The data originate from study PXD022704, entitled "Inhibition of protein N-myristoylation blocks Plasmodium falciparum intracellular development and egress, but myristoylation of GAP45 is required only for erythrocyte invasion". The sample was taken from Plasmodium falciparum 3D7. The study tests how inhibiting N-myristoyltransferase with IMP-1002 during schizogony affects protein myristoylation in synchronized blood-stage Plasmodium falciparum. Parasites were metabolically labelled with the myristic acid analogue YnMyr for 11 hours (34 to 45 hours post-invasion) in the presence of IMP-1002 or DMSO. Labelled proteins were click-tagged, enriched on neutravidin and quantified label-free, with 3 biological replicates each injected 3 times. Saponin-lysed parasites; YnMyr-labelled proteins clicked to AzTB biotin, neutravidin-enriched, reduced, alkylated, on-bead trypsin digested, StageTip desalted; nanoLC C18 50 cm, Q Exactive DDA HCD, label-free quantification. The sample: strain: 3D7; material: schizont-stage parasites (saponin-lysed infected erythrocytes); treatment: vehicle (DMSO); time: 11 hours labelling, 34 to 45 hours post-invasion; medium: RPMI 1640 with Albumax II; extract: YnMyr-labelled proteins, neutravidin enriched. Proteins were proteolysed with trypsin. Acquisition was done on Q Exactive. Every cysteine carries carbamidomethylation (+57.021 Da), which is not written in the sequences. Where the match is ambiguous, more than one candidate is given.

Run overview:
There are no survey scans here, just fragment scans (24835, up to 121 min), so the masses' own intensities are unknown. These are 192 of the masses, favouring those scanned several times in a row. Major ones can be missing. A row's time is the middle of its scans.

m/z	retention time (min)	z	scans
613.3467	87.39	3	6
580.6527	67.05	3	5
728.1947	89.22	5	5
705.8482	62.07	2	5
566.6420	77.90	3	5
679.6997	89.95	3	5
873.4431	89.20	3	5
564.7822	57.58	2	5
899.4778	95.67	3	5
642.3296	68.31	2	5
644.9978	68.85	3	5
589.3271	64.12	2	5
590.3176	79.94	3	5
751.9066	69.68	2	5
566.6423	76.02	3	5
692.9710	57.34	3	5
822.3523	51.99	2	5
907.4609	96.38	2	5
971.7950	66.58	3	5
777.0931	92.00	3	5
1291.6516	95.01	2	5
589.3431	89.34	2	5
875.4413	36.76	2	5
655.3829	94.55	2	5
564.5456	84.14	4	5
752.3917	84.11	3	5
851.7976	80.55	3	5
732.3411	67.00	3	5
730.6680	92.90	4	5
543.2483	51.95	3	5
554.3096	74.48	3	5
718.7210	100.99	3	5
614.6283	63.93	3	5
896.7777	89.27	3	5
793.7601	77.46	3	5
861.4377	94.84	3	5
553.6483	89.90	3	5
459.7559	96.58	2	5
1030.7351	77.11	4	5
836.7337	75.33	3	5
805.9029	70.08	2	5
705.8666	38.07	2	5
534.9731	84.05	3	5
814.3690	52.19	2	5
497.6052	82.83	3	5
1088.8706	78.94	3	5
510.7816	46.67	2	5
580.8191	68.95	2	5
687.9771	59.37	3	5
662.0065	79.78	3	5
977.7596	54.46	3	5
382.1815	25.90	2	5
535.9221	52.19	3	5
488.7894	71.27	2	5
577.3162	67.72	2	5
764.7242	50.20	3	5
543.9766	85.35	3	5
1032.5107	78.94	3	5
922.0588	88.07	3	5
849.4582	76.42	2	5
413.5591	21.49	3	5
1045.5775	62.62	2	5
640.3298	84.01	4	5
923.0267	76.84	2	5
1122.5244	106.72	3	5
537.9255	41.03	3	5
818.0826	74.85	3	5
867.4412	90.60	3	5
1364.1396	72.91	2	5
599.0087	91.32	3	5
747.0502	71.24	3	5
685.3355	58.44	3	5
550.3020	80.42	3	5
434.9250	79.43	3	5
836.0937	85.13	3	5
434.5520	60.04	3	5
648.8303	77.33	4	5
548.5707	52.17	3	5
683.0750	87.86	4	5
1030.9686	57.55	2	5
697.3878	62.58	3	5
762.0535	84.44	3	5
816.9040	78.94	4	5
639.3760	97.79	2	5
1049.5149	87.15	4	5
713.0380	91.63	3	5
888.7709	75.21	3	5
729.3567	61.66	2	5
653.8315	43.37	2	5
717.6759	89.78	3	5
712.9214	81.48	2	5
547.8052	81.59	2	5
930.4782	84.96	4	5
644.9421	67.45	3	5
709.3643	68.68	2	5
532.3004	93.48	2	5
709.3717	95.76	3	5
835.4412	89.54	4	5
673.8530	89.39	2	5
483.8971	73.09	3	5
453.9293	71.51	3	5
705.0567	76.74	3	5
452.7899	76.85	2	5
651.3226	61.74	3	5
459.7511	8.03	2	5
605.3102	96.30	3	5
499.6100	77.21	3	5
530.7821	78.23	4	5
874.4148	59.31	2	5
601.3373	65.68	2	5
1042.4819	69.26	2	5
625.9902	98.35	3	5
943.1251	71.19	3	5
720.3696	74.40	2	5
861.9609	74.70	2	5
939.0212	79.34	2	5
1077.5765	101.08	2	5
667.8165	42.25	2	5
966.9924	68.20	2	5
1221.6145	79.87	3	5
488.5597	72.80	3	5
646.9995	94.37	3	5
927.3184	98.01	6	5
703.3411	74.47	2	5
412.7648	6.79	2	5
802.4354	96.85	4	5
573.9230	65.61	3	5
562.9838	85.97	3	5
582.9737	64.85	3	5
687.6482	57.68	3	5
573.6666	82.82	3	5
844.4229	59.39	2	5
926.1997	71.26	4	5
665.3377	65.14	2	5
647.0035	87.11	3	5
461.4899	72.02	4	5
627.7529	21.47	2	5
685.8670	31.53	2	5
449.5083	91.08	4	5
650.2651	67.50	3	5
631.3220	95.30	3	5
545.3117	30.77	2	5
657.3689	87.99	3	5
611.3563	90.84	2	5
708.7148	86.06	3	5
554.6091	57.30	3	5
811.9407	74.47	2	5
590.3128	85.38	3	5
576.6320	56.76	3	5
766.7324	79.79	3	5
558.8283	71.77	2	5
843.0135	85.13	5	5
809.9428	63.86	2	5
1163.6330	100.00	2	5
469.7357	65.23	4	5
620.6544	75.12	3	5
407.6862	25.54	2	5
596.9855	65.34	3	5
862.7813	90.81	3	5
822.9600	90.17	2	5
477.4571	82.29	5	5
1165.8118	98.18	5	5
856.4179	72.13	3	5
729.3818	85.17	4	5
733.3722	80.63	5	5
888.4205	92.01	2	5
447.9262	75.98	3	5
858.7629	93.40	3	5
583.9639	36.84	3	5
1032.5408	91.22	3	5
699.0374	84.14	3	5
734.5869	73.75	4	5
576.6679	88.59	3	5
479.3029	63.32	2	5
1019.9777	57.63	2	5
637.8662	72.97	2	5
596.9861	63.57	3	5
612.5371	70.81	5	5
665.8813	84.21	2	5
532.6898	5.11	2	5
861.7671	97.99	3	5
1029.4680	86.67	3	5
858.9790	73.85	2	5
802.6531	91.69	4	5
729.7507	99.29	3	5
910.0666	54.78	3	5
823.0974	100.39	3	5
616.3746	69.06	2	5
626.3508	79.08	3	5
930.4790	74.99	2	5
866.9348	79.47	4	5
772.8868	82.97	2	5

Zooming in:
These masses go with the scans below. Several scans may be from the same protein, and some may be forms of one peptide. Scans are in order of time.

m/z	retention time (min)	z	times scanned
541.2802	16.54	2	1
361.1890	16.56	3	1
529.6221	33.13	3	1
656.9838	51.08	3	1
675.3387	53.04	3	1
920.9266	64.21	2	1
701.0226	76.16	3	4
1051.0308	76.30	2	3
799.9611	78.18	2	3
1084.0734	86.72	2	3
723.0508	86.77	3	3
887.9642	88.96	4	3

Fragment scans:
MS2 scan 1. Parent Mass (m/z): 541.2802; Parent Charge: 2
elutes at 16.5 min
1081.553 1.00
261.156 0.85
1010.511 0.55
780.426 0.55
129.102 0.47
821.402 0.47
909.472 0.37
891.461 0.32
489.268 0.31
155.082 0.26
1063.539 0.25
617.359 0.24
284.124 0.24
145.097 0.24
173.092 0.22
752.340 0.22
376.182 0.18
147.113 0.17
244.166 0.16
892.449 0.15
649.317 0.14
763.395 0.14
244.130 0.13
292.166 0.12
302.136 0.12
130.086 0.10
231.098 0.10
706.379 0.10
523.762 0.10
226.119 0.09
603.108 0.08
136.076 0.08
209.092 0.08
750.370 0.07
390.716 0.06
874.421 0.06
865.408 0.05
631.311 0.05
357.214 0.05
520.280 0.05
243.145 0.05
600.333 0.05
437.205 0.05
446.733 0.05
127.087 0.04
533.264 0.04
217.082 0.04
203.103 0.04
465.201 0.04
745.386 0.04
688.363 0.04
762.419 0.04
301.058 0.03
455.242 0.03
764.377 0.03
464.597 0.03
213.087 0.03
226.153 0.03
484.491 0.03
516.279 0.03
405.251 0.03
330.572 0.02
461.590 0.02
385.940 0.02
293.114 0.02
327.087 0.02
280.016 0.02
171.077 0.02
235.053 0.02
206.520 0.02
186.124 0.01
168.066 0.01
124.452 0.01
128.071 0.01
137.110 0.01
Identified fragments: 147.11 [y1], 261.16 [y2], 376.18 [y3], 489.27 [y4], 617.36 [y5], 780.43 [y6], 390.72 [y6++], 909.47 [y7], 455.24 [y7++], 1010.51 [y8], 173.09 [b2], 302.14 [b3], 465.20 [b4], 706.38 [b6], 821.40 [b7], 129.10 [y1-H2O], 130.09 [y1-NH3], 243.15 [y2-H2O], 244.13 [y2-NH3], 600.33 [y5-NH3], 762.42 [y6-H2O], 763.40 [y6-NH3], 891.46 [y7-H2O], 892.45 [y7-NH3], 155.08 [b2-H2O], 284.12 [b3-H2O], 688.36 [b6-H2O], 145.10 [a2], 437.21 [a4], 1081.55 [parent], 203.10 [int. TE-CO], 213.09 [int. TE-H2O], 231.10 [int. TE], 292.17 [int. YK], 293.11 [int. EY], 357.21 [int. KID], 405.25 [int. YKI], 520.28 [int. YKID], 136.08 [Imm-Y]
Call: ATEYKIDNK - 0.99

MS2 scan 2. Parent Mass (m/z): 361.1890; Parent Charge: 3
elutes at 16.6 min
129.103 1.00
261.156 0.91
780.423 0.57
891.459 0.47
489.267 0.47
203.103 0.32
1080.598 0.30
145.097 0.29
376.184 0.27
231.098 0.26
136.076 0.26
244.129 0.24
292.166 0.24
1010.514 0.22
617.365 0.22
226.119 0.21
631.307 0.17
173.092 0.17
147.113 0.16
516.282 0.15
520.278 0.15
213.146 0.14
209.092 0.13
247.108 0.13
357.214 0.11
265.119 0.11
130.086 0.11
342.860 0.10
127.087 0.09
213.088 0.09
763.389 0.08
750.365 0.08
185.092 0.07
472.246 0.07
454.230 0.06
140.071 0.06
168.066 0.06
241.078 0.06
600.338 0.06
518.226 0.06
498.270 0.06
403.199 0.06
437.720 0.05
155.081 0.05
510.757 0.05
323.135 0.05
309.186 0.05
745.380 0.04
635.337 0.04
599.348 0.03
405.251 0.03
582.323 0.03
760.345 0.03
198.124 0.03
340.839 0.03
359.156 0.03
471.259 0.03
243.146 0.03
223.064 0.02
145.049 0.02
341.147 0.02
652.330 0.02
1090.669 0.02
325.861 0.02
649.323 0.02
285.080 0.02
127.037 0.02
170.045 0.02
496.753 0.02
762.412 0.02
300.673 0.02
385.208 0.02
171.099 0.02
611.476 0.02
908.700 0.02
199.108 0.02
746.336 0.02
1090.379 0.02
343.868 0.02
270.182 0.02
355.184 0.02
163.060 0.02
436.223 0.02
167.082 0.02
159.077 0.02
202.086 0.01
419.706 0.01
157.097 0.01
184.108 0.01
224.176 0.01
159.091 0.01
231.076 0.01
Same neutral mass as scan 1, in a different charge state and at about the same time. Shared peaks include that scan's b2, y1, y2, y3, y4, y5, y6 and y8.
Identified fragments: 147.11 [y1], 261.16 [y2], 376.18 [y3], 489.27 [y4], 617.37 [y5], 309.19 [y5++], 780.42 [y6], 1010.51 [y8], 173.09 [b2], 129.10 [y1-H2O], 130.09 [y1-NH3], 243.15 [y2-H2O], 244.13 [y2-NH3], 359.16 [y3-NH3], 471.26 [y4-H2O], 472.25 [y4-NH3], 599.35 [y5-H2O], 600.34 [y5-NH3], 300.67 [y5-NH3++], 762.41 [y6-H2O], 763.39 [y6-NH3], 891.46 [y7-H2O], 496.75 [y8-H2O++], 155.08 [b2-H2O], 145.10 [a2], 355.18 [parent-H2O+++], 203.10 [int. TE-CO], 213.09 [int. TE-H2O], 231.10 [int. TE], 292.17 [int. YK], 357.21 [int. KID], 405.25 [int. YKI], 520.28 [int. YKID], 136.08 [Imm-Y]
Call: ATEYKIDNK - 0.99

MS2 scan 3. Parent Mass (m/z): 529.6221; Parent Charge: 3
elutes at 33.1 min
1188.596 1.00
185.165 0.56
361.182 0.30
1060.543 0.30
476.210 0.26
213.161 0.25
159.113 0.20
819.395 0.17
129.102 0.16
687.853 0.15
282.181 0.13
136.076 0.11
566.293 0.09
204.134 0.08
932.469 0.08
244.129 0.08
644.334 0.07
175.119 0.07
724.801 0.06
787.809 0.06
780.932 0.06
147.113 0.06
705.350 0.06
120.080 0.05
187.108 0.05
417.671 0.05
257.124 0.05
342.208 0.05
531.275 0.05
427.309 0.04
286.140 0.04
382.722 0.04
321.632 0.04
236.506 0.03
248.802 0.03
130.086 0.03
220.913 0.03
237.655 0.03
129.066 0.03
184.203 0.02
Identified fragments: 175.12 [y1], 361.18 [y3], 476.21 [y4], 705.35 [y6], 819.40 [y7], 932.47 [y8], 1060.54 [y10], 566.29 [y11++], 1188.60 [y12], 644.33 [y13++], 687.85 [y14++], 213.16 [b2], 282.18 [b3-H2O], 185.17 [a2], 129.07 [int. GA], 159.11 [int. SV-CO], 187.11 [int. SV], 244.13 [int. KN(deam)], 257.12 [int. GAGA]
Call: VLSVGAGAINTKN(deam)GER - 0.99

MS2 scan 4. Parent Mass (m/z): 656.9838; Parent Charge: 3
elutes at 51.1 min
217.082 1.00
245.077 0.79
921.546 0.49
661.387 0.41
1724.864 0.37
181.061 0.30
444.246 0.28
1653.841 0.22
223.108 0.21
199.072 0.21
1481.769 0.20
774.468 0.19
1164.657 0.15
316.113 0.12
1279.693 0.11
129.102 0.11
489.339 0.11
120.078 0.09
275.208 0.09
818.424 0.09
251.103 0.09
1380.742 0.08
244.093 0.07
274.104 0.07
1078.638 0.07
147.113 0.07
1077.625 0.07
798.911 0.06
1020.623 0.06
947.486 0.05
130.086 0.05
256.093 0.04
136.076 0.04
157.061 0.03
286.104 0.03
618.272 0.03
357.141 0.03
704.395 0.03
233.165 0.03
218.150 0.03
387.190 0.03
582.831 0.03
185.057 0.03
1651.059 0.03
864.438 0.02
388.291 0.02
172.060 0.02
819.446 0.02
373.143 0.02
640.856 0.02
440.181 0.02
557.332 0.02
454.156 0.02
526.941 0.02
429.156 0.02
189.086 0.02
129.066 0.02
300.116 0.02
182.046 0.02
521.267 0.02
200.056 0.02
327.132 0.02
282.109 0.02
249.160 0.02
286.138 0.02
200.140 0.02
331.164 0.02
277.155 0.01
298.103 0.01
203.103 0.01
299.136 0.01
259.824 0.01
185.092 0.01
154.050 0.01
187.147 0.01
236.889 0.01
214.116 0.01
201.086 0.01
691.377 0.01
Identified fragments: 147.11 [y1], 275.21 [y2], 388.29 [y3], 489.34 [y4], 661.39 [y6], 774.47 [y7], 921.55 [y8], 1020.62 [y9], 1077.63 [y10], 1164.66 [y11], 582.83 [y11++], 1279.69 [y12], 1380.74 [y13], 1481.77 [y14], 798.91 [y15++], 1653.84 [y16], 1724.86 [y17], 245.08 [b2], 316.11 [b3], 373.14 [b4], 129.10 [y1-H2O], 130.09 [y1-NH3], 818.42 [y16-H2O++], 298.10 [b3-H2O], 217.08 [a2], 129.07 [int. AG], 185.09 [int. TT-H2O], 201.09 [int. EA], 203.10 [int. TT], 244.09 [int. AGD], 256.09 [int. GDT-H2O], 274.10 [int. GDT], 286.14 [int. IGD], 387.19 [int. IGDT], 120.08 [Imm-F], 1078.64 [y10 isotope]
Call: DEAGDTTDSGVFIGDTLKK - 0.99

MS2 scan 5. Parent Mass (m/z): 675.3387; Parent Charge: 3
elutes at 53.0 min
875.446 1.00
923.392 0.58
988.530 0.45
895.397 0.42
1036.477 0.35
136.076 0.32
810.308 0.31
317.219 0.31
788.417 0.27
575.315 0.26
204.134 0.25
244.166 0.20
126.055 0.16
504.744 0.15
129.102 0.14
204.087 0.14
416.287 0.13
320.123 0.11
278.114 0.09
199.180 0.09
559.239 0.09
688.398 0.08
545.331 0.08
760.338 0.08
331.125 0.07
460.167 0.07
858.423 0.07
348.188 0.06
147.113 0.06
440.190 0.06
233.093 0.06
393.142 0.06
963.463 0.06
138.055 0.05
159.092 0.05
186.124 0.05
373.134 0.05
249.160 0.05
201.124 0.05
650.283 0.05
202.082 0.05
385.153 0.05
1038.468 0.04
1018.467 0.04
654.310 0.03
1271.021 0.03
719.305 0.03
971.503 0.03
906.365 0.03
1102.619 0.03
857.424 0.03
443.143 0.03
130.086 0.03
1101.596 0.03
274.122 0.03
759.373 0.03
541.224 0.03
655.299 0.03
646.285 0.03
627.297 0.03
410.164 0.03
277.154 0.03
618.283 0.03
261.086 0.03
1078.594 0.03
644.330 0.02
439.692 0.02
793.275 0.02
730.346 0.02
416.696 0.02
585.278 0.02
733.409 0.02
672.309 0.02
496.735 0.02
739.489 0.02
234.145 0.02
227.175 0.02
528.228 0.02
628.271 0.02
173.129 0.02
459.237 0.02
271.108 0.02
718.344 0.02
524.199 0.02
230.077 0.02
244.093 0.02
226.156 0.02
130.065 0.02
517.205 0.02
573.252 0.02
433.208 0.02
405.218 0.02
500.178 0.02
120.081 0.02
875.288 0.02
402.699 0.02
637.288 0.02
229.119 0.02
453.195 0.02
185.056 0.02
Identified fragments: 147.11 [y1], 204.13 [y2], 317.22 [y3], 416.29 [y4], 545.33 [y5], 788.42 [y7], 875.45 [y8], 988.53 [y9], 278.11 [b2], 393.14 [b3], 650.28 [b5], 810.31 [b6], 923.39 [b7], 1036.48 [b8], 129.10 [y1-H2O], 130.09 [y1-NH3], 186.12 [y2-H2O], 858.42 [y8-NH3], 971.50 [y9-NH3], 261.09 [b2-NH3], 793.28 [b6-NH3], 906.37 [b7-NH3], 453.20 [b7-H2O++], 1018.47 [b8-H2O], 895.40 [a7], 173.13 [int. IS-CO], 199.18 [int. LL-CO], 201.12 [int. IS], 202.08 [int. SN], 227.18 [int. LL], 229.12 [int. EV], 230.08 [int. ND], 244.09 [int. NE], 274.12 [int. CL], 331.13 [int. SNE], 373.13 [int. NEE], 460.17 [int. SNEE], 136.08 [Imm-Y]
Call: YNDKECLLISNEEVLGK - 0.99

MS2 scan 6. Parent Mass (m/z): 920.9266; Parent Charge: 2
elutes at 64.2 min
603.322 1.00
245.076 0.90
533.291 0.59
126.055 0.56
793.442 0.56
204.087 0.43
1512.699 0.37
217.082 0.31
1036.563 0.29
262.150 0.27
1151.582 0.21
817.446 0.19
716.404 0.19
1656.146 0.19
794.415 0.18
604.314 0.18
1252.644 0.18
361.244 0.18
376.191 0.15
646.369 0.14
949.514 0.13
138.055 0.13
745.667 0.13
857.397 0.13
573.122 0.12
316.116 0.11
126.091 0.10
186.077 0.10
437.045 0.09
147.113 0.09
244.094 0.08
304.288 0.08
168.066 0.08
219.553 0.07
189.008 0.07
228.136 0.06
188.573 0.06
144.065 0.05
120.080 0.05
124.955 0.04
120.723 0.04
Compared with scan 4, the neutral mass is about 128.09 Da lighter. The peaks in common include that scan's b2, b3 and y1. Shifted by that mass: scan 4's y4 to 361.24 (y3 here), y6 to 533.29 (y5 here), y7 to 646.37 (y6 here), y8 to 793.44 (y7 here), y11 to 1036.56 (y10 here).
Identified fragments: 147.11 [y1], 361.24 [y3], 533.29 [y5], 646.37 [y6], 793.44 [y7], 1036.56 [y10], 1151.58 [y11], 1252.64 [y12], 245.08 [b2], 316.12 [b3], 217.08 [a2], 244.09 [int. AGD], 120.08 [Imm-F]
Call: DEAGDTTDSGVFIGDTLK - 0.99

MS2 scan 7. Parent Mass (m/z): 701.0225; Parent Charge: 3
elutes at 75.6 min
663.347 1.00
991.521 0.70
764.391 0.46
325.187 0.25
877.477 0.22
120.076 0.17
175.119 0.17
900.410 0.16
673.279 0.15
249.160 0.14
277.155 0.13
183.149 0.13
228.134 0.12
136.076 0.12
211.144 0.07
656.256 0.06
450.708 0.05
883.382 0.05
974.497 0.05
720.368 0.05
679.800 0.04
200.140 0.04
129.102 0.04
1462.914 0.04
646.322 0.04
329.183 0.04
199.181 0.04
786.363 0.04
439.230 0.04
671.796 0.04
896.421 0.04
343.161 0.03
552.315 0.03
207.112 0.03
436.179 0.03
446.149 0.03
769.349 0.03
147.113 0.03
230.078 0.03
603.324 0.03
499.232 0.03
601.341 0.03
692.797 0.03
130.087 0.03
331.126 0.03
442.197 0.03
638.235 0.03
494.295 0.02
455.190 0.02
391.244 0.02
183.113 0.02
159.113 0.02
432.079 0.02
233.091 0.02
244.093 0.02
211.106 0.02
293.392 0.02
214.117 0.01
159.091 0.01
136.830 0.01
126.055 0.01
Identified fragments: 175.12 [y1], 663.35 [y5], 764.39 [y6], 877.48 [y7], 991.52 [y8], 228.13 [b2], 343.16 [b3], 673.28 [b6], 786.36 [b7], 900.41 [b8], 436.18 [y3-NH3], 646.32 [y5-NH3], 974.50 [y8-NH3], 211.11 [b2-NH3], 656.26 [b6-NH3], 883.38 [b8-NH3], 200.14 [a2], 183.15 [int. PL-CO], 211.14 [int. PL], 230.08 [int. ND], 244.09 [int. NE], 249.16 [int. LY-CO], 277.16 [int. LY], 325.19 [int. INP], 329.18 [int. NIT], 331.13 [int. SNE], 439.23 [int. NPLN], 446.15 [int. DSNE], 136.08 [Imm-Y]
Call: INDSNEINPLNITPLYDR - 0.99

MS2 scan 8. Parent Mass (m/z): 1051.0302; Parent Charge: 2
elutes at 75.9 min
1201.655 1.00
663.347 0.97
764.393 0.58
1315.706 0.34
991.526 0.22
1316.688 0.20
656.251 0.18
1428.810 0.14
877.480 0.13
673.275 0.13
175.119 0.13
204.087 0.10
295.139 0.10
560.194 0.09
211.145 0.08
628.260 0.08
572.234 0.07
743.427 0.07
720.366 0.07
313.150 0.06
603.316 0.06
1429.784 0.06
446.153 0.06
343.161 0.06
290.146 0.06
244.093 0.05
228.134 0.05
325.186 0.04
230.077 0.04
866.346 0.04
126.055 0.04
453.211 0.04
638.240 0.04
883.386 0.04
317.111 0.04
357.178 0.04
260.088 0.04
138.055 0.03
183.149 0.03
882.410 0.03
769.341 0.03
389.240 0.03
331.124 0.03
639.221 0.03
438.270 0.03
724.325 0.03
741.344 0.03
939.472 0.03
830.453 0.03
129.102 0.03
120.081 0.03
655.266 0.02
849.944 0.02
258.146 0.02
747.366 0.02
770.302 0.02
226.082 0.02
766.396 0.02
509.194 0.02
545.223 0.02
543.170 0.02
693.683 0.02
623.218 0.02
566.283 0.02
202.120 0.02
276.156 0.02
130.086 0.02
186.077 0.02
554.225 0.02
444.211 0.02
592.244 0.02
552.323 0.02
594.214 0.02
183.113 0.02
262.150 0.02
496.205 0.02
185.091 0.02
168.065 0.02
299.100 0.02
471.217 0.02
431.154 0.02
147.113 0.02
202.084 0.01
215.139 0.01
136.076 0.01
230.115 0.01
The same neutral mass as scan 7, in a different charge state and at about the same time. The peaks in common include scan 7's b2, b3, b6, y1, y5, y6, y7 and y8.
Identified fragments: 175.12 [y1], 290.15 [y2], 453.21 [y3], 663.35 [y5], 764.39 [y6], 877.48 [y7], 991.53 [y8], 1201.66 [y10], 1315.71 [y11], 228.13 [b2], 343.16 [b3], 673.28 [b6], 747.37 [y6-NH3], 655.27 [b6-H2O], 656.25 [b6-NH3], 769.34 [b7-NH3], 882.41 [b8-H2O], 883.39 [b8-NH3], 183.15 [int. PL-CO], 202.08 [int. SN], 211.15 [int. PL], 215.14 [int. IT], 226.08 [int. NE-H2O], 230.08 [int. ND], 244.09 [int. NE], 299.10 [int. NDS-H2O], 317.11 [int. NDS], 325.19 [int. INP], 331.12 [int. SNE], 357.18 [int. NEI], 431.15 [int. NDSN], 438.27 [int. INPL], 444.21 [int. SNEI], 446.15 [int. DSNE], 471.22 [int. NEIN], 136.08 [Imm-Y]
Call: INDSNEINPLNITPLYDR - 0.99

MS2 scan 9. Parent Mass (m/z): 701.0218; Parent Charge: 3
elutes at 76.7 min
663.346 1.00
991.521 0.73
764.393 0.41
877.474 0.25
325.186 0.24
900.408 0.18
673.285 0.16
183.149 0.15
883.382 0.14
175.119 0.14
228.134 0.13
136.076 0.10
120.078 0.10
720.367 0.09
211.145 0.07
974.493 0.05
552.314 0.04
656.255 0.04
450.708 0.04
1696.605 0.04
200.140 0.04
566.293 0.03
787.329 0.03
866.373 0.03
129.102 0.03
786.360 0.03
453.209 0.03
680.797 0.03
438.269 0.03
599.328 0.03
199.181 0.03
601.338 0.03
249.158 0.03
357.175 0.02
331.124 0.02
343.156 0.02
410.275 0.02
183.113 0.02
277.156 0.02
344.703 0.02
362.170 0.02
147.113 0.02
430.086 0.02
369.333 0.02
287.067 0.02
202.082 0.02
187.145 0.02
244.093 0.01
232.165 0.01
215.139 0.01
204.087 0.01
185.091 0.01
The same precursor as scan 7. The peaks in common include that scan's b6, b7, b8, y1, y5, y6, y7 and y8.
Identified fragments: 175.12 [y1], 453.21 [y3], 566.29 [y4], 663.35 [y5], 764.39 [y6], 877.47 [y7], 991.52 [y8], 601.34 [y10++], 228.13 [b2], 673.29 [b6], 786.36 [b7], 900.41 [b8], 974.49 [y8-NH3], 656.26 [b6-NH3], 883.38 [b8-NH3], 200.14 [a2], 183.15 [int. PL-CO], 187.15 [int. IT-CO], 202.08 [int. SN], 211.15 [int. PL], 215.14 [int. IT], 244.09 [int. NE], 249.16 [int. LY-CO], 277.16 [int. LY], 325.19 [int. INP], 331.12 [int. SNE], 357.18 [int. NEI], 438.27 [int. INPL], 136.08 [Imm-Y]
Call: INDSNEINPLNITPLYDR - 0.99

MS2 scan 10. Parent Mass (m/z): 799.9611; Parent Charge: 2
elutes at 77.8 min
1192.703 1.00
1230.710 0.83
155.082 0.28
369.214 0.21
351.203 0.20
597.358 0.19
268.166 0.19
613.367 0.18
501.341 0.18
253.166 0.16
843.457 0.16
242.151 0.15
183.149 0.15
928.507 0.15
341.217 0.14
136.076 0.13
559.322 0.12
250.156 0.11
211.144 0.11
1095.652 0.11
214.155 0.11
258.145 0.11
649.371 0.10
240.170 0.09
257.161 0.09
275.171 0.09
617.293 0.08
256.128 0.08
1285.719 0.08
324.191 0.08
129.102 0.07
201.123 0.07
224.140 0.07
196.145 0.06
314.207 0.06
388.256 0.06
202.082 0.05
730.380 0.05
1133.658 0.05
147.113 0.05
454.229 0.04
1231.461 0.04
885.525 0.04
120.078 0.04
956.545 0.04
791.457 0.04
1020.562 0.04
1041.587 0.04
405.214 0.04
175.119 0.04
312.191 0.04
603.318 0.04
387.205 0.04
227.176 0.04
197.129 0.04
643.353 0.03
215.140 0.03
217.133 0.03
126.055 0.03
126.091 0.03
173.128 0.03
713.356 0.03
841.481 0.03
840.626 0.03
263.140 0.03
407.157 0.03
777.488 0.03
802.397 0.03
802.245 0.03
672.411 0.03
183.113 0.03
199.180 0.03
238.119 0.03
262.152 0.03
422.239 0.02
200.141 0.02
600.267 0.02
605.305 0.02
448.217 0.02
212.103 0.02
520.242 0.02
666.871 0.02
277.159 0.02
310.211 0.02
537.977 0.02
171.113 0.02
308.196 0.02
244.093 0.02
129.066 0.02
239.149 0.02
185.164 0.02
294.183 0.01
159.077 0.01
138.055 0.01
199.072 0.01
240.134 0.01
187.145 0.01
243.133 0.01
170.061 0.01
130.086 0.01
Identified fragments: 147.11 [y1], 275.17 [y2], 388.26 [y3], 501.34 [y4], 777.49 [y6], 1133.66 [y9], 1230.71 [y10], 155.08 [b2], 268.17 [b3], 369.21 [b4], 129.10 [y1-H2O], 130.09 [y1-NH3], 257.16 [y2-H2O], 258.15 [y2-NH3], 250.16 [b3-H2O], 351.20 [b4-H2O], 240.17 [a3], 341.22 [a4], 294.18 [int. PLT-H2O], 312.19 [int. PLT], 407.16 [int. NEY], 454.23 [int. PLNE], 520.24 [int. LNEY], 617.29 [int. PLNEY], 730.38 [int. PLNEYI], 136.08 [Imm-Y]
Call: GPLTPLNEYILIQK - 0.99
Further peaks fit a co-eluting peptide: SNNPFLSIDPIVER (2+), giving 175.12 [y1], 202.08 [b2], 613.37 [y5], 841.48 [y7], 928.51 [y8], 1285.72 [y11]

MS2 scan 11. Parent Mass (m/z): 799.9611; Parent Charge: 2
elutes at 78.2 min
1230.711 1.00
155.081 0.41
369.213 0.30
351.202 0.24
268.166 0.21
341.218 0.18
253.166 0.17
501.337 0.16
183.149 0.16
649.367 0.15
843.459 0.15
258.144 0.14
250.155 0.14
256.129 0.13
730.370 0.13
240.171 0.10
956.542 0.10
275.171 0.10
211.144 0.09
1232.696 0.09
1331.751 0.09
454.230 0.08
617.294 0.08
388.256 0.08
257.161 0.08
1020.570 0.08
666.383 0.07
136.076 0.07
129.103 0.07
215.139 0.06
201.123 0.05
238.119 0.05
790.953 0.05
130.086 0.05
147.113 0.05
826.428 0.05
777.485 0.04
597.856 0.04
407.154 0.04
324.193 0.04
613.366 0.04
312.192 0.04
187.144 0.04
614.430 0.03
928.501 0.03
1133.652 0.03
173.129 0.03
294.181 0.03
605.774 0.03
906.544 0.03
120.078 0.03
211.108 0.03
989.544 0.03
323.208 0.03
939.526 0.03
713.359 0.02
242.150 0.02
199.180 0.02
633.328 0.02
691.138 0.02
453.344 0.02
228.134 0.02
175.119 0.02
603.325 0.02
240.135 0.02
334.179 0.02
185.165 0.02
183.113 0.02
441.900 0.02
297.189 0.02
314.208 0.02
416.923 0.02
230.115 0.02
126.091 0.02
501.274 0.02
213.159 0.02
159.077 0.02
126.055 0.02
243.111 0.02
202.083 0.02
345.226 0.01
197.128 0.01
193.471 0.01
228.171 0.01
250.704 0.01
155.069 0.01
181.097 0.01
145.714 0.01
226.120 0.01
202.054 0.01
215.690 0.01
Same precursor as scan 10 and at about the same time. Recurring here: scan 10's b4, y1, y2, y3, y4, y6, y9 and y10.
Identified fragments: 147.11 [y1], 275.17 [y2], 388.26 [y3], 501.34 [y4], 614.43 [y5], 777.49 [y6], 1020.57 [y8], 1133.65 [y9], 1230.71 [y10], 1331.75 [y11], 666.38 [y11++], 155.08 [b2], 268.17 [b3], 369.21 [b4], 129.10 [y1-H2O], 130.09 [y1-NH3], 257.16 [y2-H2O], 258.14 [y2-NH3], 250.16 [b3-H2O], 351.20 [b4-H2O], 240.17 [a3], 341.22 [a4], 790.95 [parent-H2O++], 183.15 [int. PL-CO], 187.14 [int. LT-CO], 197.13 [int. LT-H2O], 211.14 [int. PL], 215.14 [int. LT], 228.13 [int. LN], 242.15 [int. IQ], 294.18 [int. PLT-H2O], 312.19 [int. PLT], 407.15 [int. NEY], 454.23 [int. PLNE], 617.29 [int. PLNEY], 136.08 [Imm-Y]
Call: GPLTPLNEYILIQK - 0.99

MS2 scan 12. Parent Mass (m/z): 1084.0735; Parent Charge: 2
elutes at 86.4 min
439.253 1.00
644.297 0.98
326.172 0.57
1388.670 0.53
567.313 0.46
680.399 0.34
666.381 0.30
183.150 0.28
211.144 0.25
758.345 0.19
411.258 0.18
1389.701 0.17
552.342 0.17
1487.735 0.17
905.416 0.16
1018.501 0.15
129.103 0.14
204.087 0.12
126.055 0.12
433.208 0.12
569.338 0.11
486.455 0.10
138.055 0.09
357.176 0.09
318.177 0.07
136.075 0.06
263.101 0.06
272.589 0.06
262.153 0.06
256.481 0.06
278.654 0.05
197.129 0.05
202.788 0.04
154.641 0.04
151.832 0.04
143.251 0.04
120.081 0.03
Identified fragments: 318.18 [y3], 433.21 [y4], 644.30 [y6], 758.35 [y7], 905.42 [y8], 1018.50 [y9], 1388.67 [y13], 1487.74 [y14], 211.14 [b2], 439.25 [b4], 552.34 [b5], 680.40 [b6], 129.10 [y1-H2O], 183.15 [a2], 411.26 [a4], 326.17 [int. PID], 357.18 [int. DIQ], 567.31 [int. PIDIQ], 666.38 [int. PIDIQV], 120.08 [Imm-F]
Call: IPIDIQVGDVVIFNPNDGNK - 0.98

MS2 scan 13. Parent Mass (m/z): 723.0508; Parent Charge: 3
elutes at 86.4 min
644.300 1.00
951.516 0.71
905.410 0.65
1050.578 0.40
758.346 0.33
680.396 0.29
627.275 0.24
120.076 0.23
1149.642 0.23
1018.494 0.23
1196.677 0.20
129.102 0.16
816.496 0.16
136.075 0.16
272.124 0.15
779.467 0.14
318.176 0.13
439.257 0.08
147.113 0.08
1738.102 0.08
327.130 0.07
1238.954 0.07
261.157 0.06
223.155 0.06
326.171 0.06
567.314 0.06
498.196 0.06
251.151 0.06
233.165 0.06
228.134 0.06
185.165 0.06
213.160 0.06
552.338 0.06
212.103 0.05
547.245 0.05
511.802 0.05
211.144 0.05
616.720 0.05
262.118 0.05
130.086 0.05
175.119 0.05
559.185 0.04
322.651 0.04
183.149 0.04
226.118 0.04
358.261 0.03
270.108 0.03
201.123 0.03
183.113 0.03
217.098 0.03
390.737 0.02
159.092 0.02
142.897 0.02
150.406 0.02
Same neutral mass as scan 12, in a different charge state and at about the same time. Shared peaks include that scan's b4, b5, b6, y3, y6, y7, y8 and y9.
Identified fragments: 147.11 [y1], 261.16 [y2], 318.18 [y3], 547.25 [y5], 644.30 [y6], 322.65 [y6++], 758.35 [y7], 905.41 [y8], 1018.49 [y9], 211.14 [b2], 439.26 [b4], 552.34 [b5], 680.40 [b6], 779.47 [b7], 951.52 [b9], 1050.58 [b10], 1149.64 [b11], 129.10 [y1-H2O], 130.09 [y1-NH3], 627.28 [y6-NH3], 183.15 [a2], 185.17 [int. VI-CO], 212.10 [int. NP], 213.16 [int. VI], 228.13 [int. QV], 262.12 [int. FN], 272.12 [int. VGD], 326.17 [int. PID], 327.13 [int. PND], 498.20 [int. PNDGN], 567.31 [int. PIDIQ]
Call: IPIDIQVGDVVIFNPNDGNK - 0.98

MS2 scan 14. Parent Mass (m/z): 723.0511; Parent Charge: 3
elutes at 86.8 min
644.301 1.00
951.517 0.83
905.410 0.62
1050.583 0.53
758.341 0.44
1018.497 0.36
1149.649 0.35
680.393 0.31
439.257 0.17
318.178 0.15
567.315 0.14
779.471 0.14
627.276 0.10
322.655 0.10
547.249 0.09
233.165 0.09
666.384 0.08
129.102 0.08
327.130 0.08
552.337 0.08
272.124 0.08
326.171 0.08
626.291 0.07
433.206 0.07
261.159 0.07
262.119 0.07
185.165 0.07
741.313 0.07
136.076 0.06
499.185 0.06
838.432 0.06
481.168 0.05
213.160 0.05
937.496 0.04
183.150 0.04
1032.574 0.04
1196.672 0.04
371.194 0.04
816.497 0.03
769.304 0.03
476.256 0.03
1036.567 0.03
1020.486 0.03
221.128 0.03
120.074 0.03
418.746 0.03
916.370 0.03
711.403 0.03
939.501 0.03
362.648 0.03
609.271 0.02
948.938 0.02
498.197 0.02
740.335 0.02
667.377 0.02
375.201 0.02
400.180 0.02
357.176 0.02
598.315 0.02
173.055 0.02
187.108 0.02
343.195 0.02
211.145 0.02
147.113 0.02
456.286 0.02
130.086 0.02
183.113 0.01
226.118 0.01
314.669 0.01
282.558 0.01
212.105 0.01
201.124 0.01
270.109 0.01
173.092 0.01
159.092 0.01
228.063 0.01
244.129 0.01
Same precursor as scan 13 and at about the same time. Recurring here: scan 13's y2, y3, y5, y6, y6++, y7, y8 and y9.
Identified fragments: 147.11 [y1], 261.16 [y2], 318.18 [y3], 433.21 [y4], 547.25 [y5], 644.30 [y6], 322.66 [y6++], 758.34 [y7], 905.41 [y8], 1018.50 [y9], 211.15 [b2], 439.26 [b4], 552.34 [b5], 680.39 [b6], 779.47 [b7], 951.52 [b9], 1050.58 [b10], 1149.65 [b11], 129.10 [y1-H2O], 130.09 [y1-NH3], 244.13 [y2-NH3], 626.29 [y6-H2O], 627.28 [y6-NH3], 740.34 [y7-H2O], 741.31 [y7-NH3], 1032.57 [b10-H2O], 183.15 [a2], 173.06 [int. GD], 185.17 [int. VI-CO], 212.11 [int. NP], 213.16 [int. VI], 262.12 [int. FN], 272.12 [int. VGD], 326.17 [int. PID], 327.13 [int. PND], 357.18 [int. DIQ], 371.19 [int. VGDV], 375.20 [int. IFN], 498.20 [int. PNDGN], 567.32 [int. PIDIQ], 666.38 [int. PIDIQV]
Call: IPIDIQVGDVVIFNPNDGNK - 0.99

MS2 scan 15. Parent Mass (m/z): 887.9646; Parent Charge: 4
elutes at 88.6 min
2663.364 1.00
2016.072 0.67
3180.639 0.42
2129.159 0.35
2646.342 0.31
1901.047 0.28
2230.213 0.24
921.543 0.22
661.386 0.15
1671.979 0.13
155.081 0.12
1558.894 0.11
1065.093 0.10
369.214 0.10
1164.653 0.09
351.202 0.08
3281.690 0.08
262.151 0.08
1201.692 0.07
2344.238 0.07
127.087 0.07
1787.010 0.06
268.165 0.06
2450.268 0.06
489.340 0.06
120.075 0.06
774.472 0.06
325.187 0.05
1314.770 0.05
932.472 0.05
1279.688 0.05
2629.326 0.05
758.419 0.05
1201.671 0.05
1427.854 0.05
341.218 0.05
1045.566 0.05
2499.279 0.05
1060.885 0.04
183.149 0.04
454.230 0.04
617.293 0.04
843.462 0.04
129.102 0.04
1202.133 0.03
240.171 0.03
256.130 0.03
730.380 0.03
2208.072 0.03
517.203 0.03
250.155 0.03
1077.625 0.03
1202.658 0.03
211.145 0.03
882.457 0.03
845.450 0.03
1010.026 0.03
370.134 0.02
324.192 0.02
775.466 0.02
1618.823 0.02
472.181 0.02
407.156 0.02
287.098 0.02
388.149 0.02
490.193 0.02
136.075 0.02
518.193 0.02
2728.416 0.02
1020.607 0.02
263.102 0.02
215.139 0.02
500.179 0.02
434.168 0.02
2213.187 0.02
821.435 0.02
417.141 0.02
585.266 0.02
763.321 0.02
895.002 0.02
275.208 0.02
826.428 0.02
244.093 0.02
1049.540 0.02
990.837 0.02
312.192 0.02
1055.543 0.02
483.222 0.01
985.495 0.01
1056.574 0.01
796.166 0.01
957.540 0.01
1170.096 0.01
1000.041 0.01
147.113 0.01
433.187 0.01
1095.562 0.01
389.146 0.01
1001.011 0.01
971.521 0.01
Relative to scan 4, the neutral mass is about 1579.90 Da heavier. Shared peaks include that scan's y4, y6, y7, y8, y9, y10, y11 and y12.
Identified fragments: 147.11 [y1], 275.21 [y2], 489.34 [y4], 661.39 [y6], 774.47 [y7], 921.54 [y8], 1020.61 [y9], 1077.63 [y10], 1164.65 [y11], 1279.69 [y12], 990.84 [y27+++], 3180.64 [y29], 1060.89 [y29+++], 3281.69 [y30], 155.08 [b2], 268.17 [b3], 369.21 [b4], 985.50 [b9], 129.10 [y1-H2O], 2208.07 [y21-NH3], 250.16 [b3-H2O], 351.20 [b4-H2O], 127.09 [a2], 240.17 [a3], 341.22 [a4], 244.09 [int. AGD], 312.19 [int. PLT], 325.19 [int. PLN], 389.15 [int. NEY-H2O], 407.16 [int. NEY], 454.23 [int. PLNE], 617.29 [int. PLNEY], 730.38 [int. PLNEYI], 136.08 [Imm-Y]
Call: GPLTPLNEYILIQKDEAGDTTDSGVFIGDTLKK - 0.90

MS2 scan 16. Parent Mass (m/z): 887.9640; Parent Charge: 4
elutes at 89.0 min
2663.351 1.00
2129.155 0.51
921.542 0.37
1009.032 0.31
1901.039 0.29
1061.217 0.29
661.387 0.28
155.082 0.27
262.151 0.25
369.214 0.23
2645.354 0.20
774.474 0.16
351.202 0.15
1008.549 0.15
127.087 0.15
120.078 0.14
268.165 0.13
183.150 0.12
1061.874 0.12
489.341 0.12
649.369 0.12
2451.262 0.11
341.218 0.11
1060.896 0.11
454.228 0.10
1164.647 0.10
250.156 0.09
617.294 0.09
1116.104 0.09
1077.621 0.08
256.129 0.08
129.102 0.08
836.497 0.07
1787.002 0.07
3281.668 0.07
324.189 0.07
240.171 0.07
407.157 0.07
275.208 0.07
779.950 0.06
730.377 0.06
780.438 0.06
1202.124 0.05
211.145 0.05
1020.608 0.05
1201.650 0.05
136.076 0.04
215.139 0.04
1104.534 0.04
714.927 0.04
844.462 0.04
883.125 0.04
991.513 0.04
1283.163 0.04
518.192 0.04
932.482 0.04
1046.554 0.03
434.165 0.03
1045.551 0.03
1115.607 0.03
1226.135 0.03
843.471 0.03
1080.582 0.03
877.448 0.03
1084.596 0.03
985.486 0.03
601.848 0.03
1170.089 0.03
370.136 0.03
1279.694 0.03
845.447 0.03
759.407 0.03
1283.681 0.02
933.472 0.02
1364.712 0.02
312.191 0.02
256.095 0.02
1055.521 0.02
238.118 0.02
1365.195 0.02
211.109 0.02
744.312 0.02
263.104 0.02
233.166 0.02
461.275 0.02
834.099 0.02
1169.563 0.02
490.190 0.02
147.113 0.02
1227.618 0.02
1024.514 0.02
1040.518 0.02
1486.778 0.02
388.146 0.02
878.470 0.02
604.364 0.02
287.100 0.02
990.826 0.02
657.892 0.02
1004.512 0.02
Same precursor as scan 15 and at about the same time. Shared peaks include that scan's y7, y8, y9, y10, y12, y27+++, y29+++ and y30.
Identified fragments: 147.11 [y1], 275.21 [y2], 489.34 [y4], 604.36 [y5], 661.39 [y6], 774.47 [y7], 921.54 [y8], 461.28 [y8++], 1020.61 [y9], 1077.62 [y10], 1279.69 [y12], 2451.26 [y23], 1226.14 [y23++], 990.83 [y27+++], 1060.90 [y29+++], 3281.67 [y30], 155.08 [b2], 268.17 [b3], 369.21 [b4], 985.49 [b9], 129.10 [y1-H2O], 1040.52 [y20-NH3++], 1104.53 [y21-NH3++], 250.16 [b3-H2O], 351.20 [b4-H2O], 1080.58 [b10-H2O], 1227.62 [b23-H2O++], 127.09 [a2], 240.17 [a3], 341.22 [a4], 312.19 [int. PLT], 407.16 [int. NEY], 454.23 [int. PLNE], 617.29 [int. PLNEY], 730.38 [int. PLNEYI], 136.08 [Imm-Y]
Call: GPLTPLNEYILIQKDEAGDTTDSGVFIGDTLKK - 0.99

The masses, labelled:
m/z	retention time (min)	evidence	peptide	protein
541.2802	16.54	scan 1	ATEYKIDNK	20 kDa chaperonin (Q8IDZ8)
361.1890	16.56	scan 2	ATEYKIDNK	20 kDa chaperonin (Q8IDZ8)
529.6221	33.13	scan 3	VLSVGAGAINTKN(deam)GER	20 kDa chaperonin (Q8IDZ8)
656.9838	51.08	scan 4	DEAGDTTDSGVFIGDTLKK	20 kDa chaperonin (Q8IDZ8)
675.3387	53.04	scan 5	YNDKECLLISNEEVLGK	20 kDa chaperonin (Q8IDZ8)
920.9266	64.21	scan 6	DEAGDTTDSGVFIGDTLK	20 kDa chaperonin (Q8IDZ8)
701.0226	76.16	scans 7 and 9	INDSNEINPLNITPLYDR	20 kDa chaperonin (Q8IDZ8)
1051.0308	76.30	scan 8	INDSNEINPLNITPLYDR	20 kDa chaperonin (Q8IDZ8)
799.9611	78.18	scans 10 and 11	GPLTPLNEYILIQK	20 kDa chaperonin (Q8IDZ8)
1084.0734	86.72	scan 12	IPIDIQVGDVVIFNPNDGNK	20 kDa chaperonin (Q8IDZ8)
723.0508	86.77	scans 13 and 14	IPIDIQVGDVVIFNPNDGNK	20 kDa chaperonin (Q8IDZ8)
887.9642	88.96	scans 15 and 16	GPLTPLNEYILIQKDEAGDTTDSGVFIGDTLKK	20 kDa chaperonin (Q8IDZ8)

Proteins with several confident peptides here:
- Scans 1, 2, 3, 4, 5, 6, 7, 8, 9, 10, 11, 12, 13, 14, 15 and 16: 9 peptides of 20 kDa chaperonin (PF3D7_1333000, Q8IDZ8). These scans cover residues 47-55, 59-91, 98-133 and 136-170 of its 258 residues.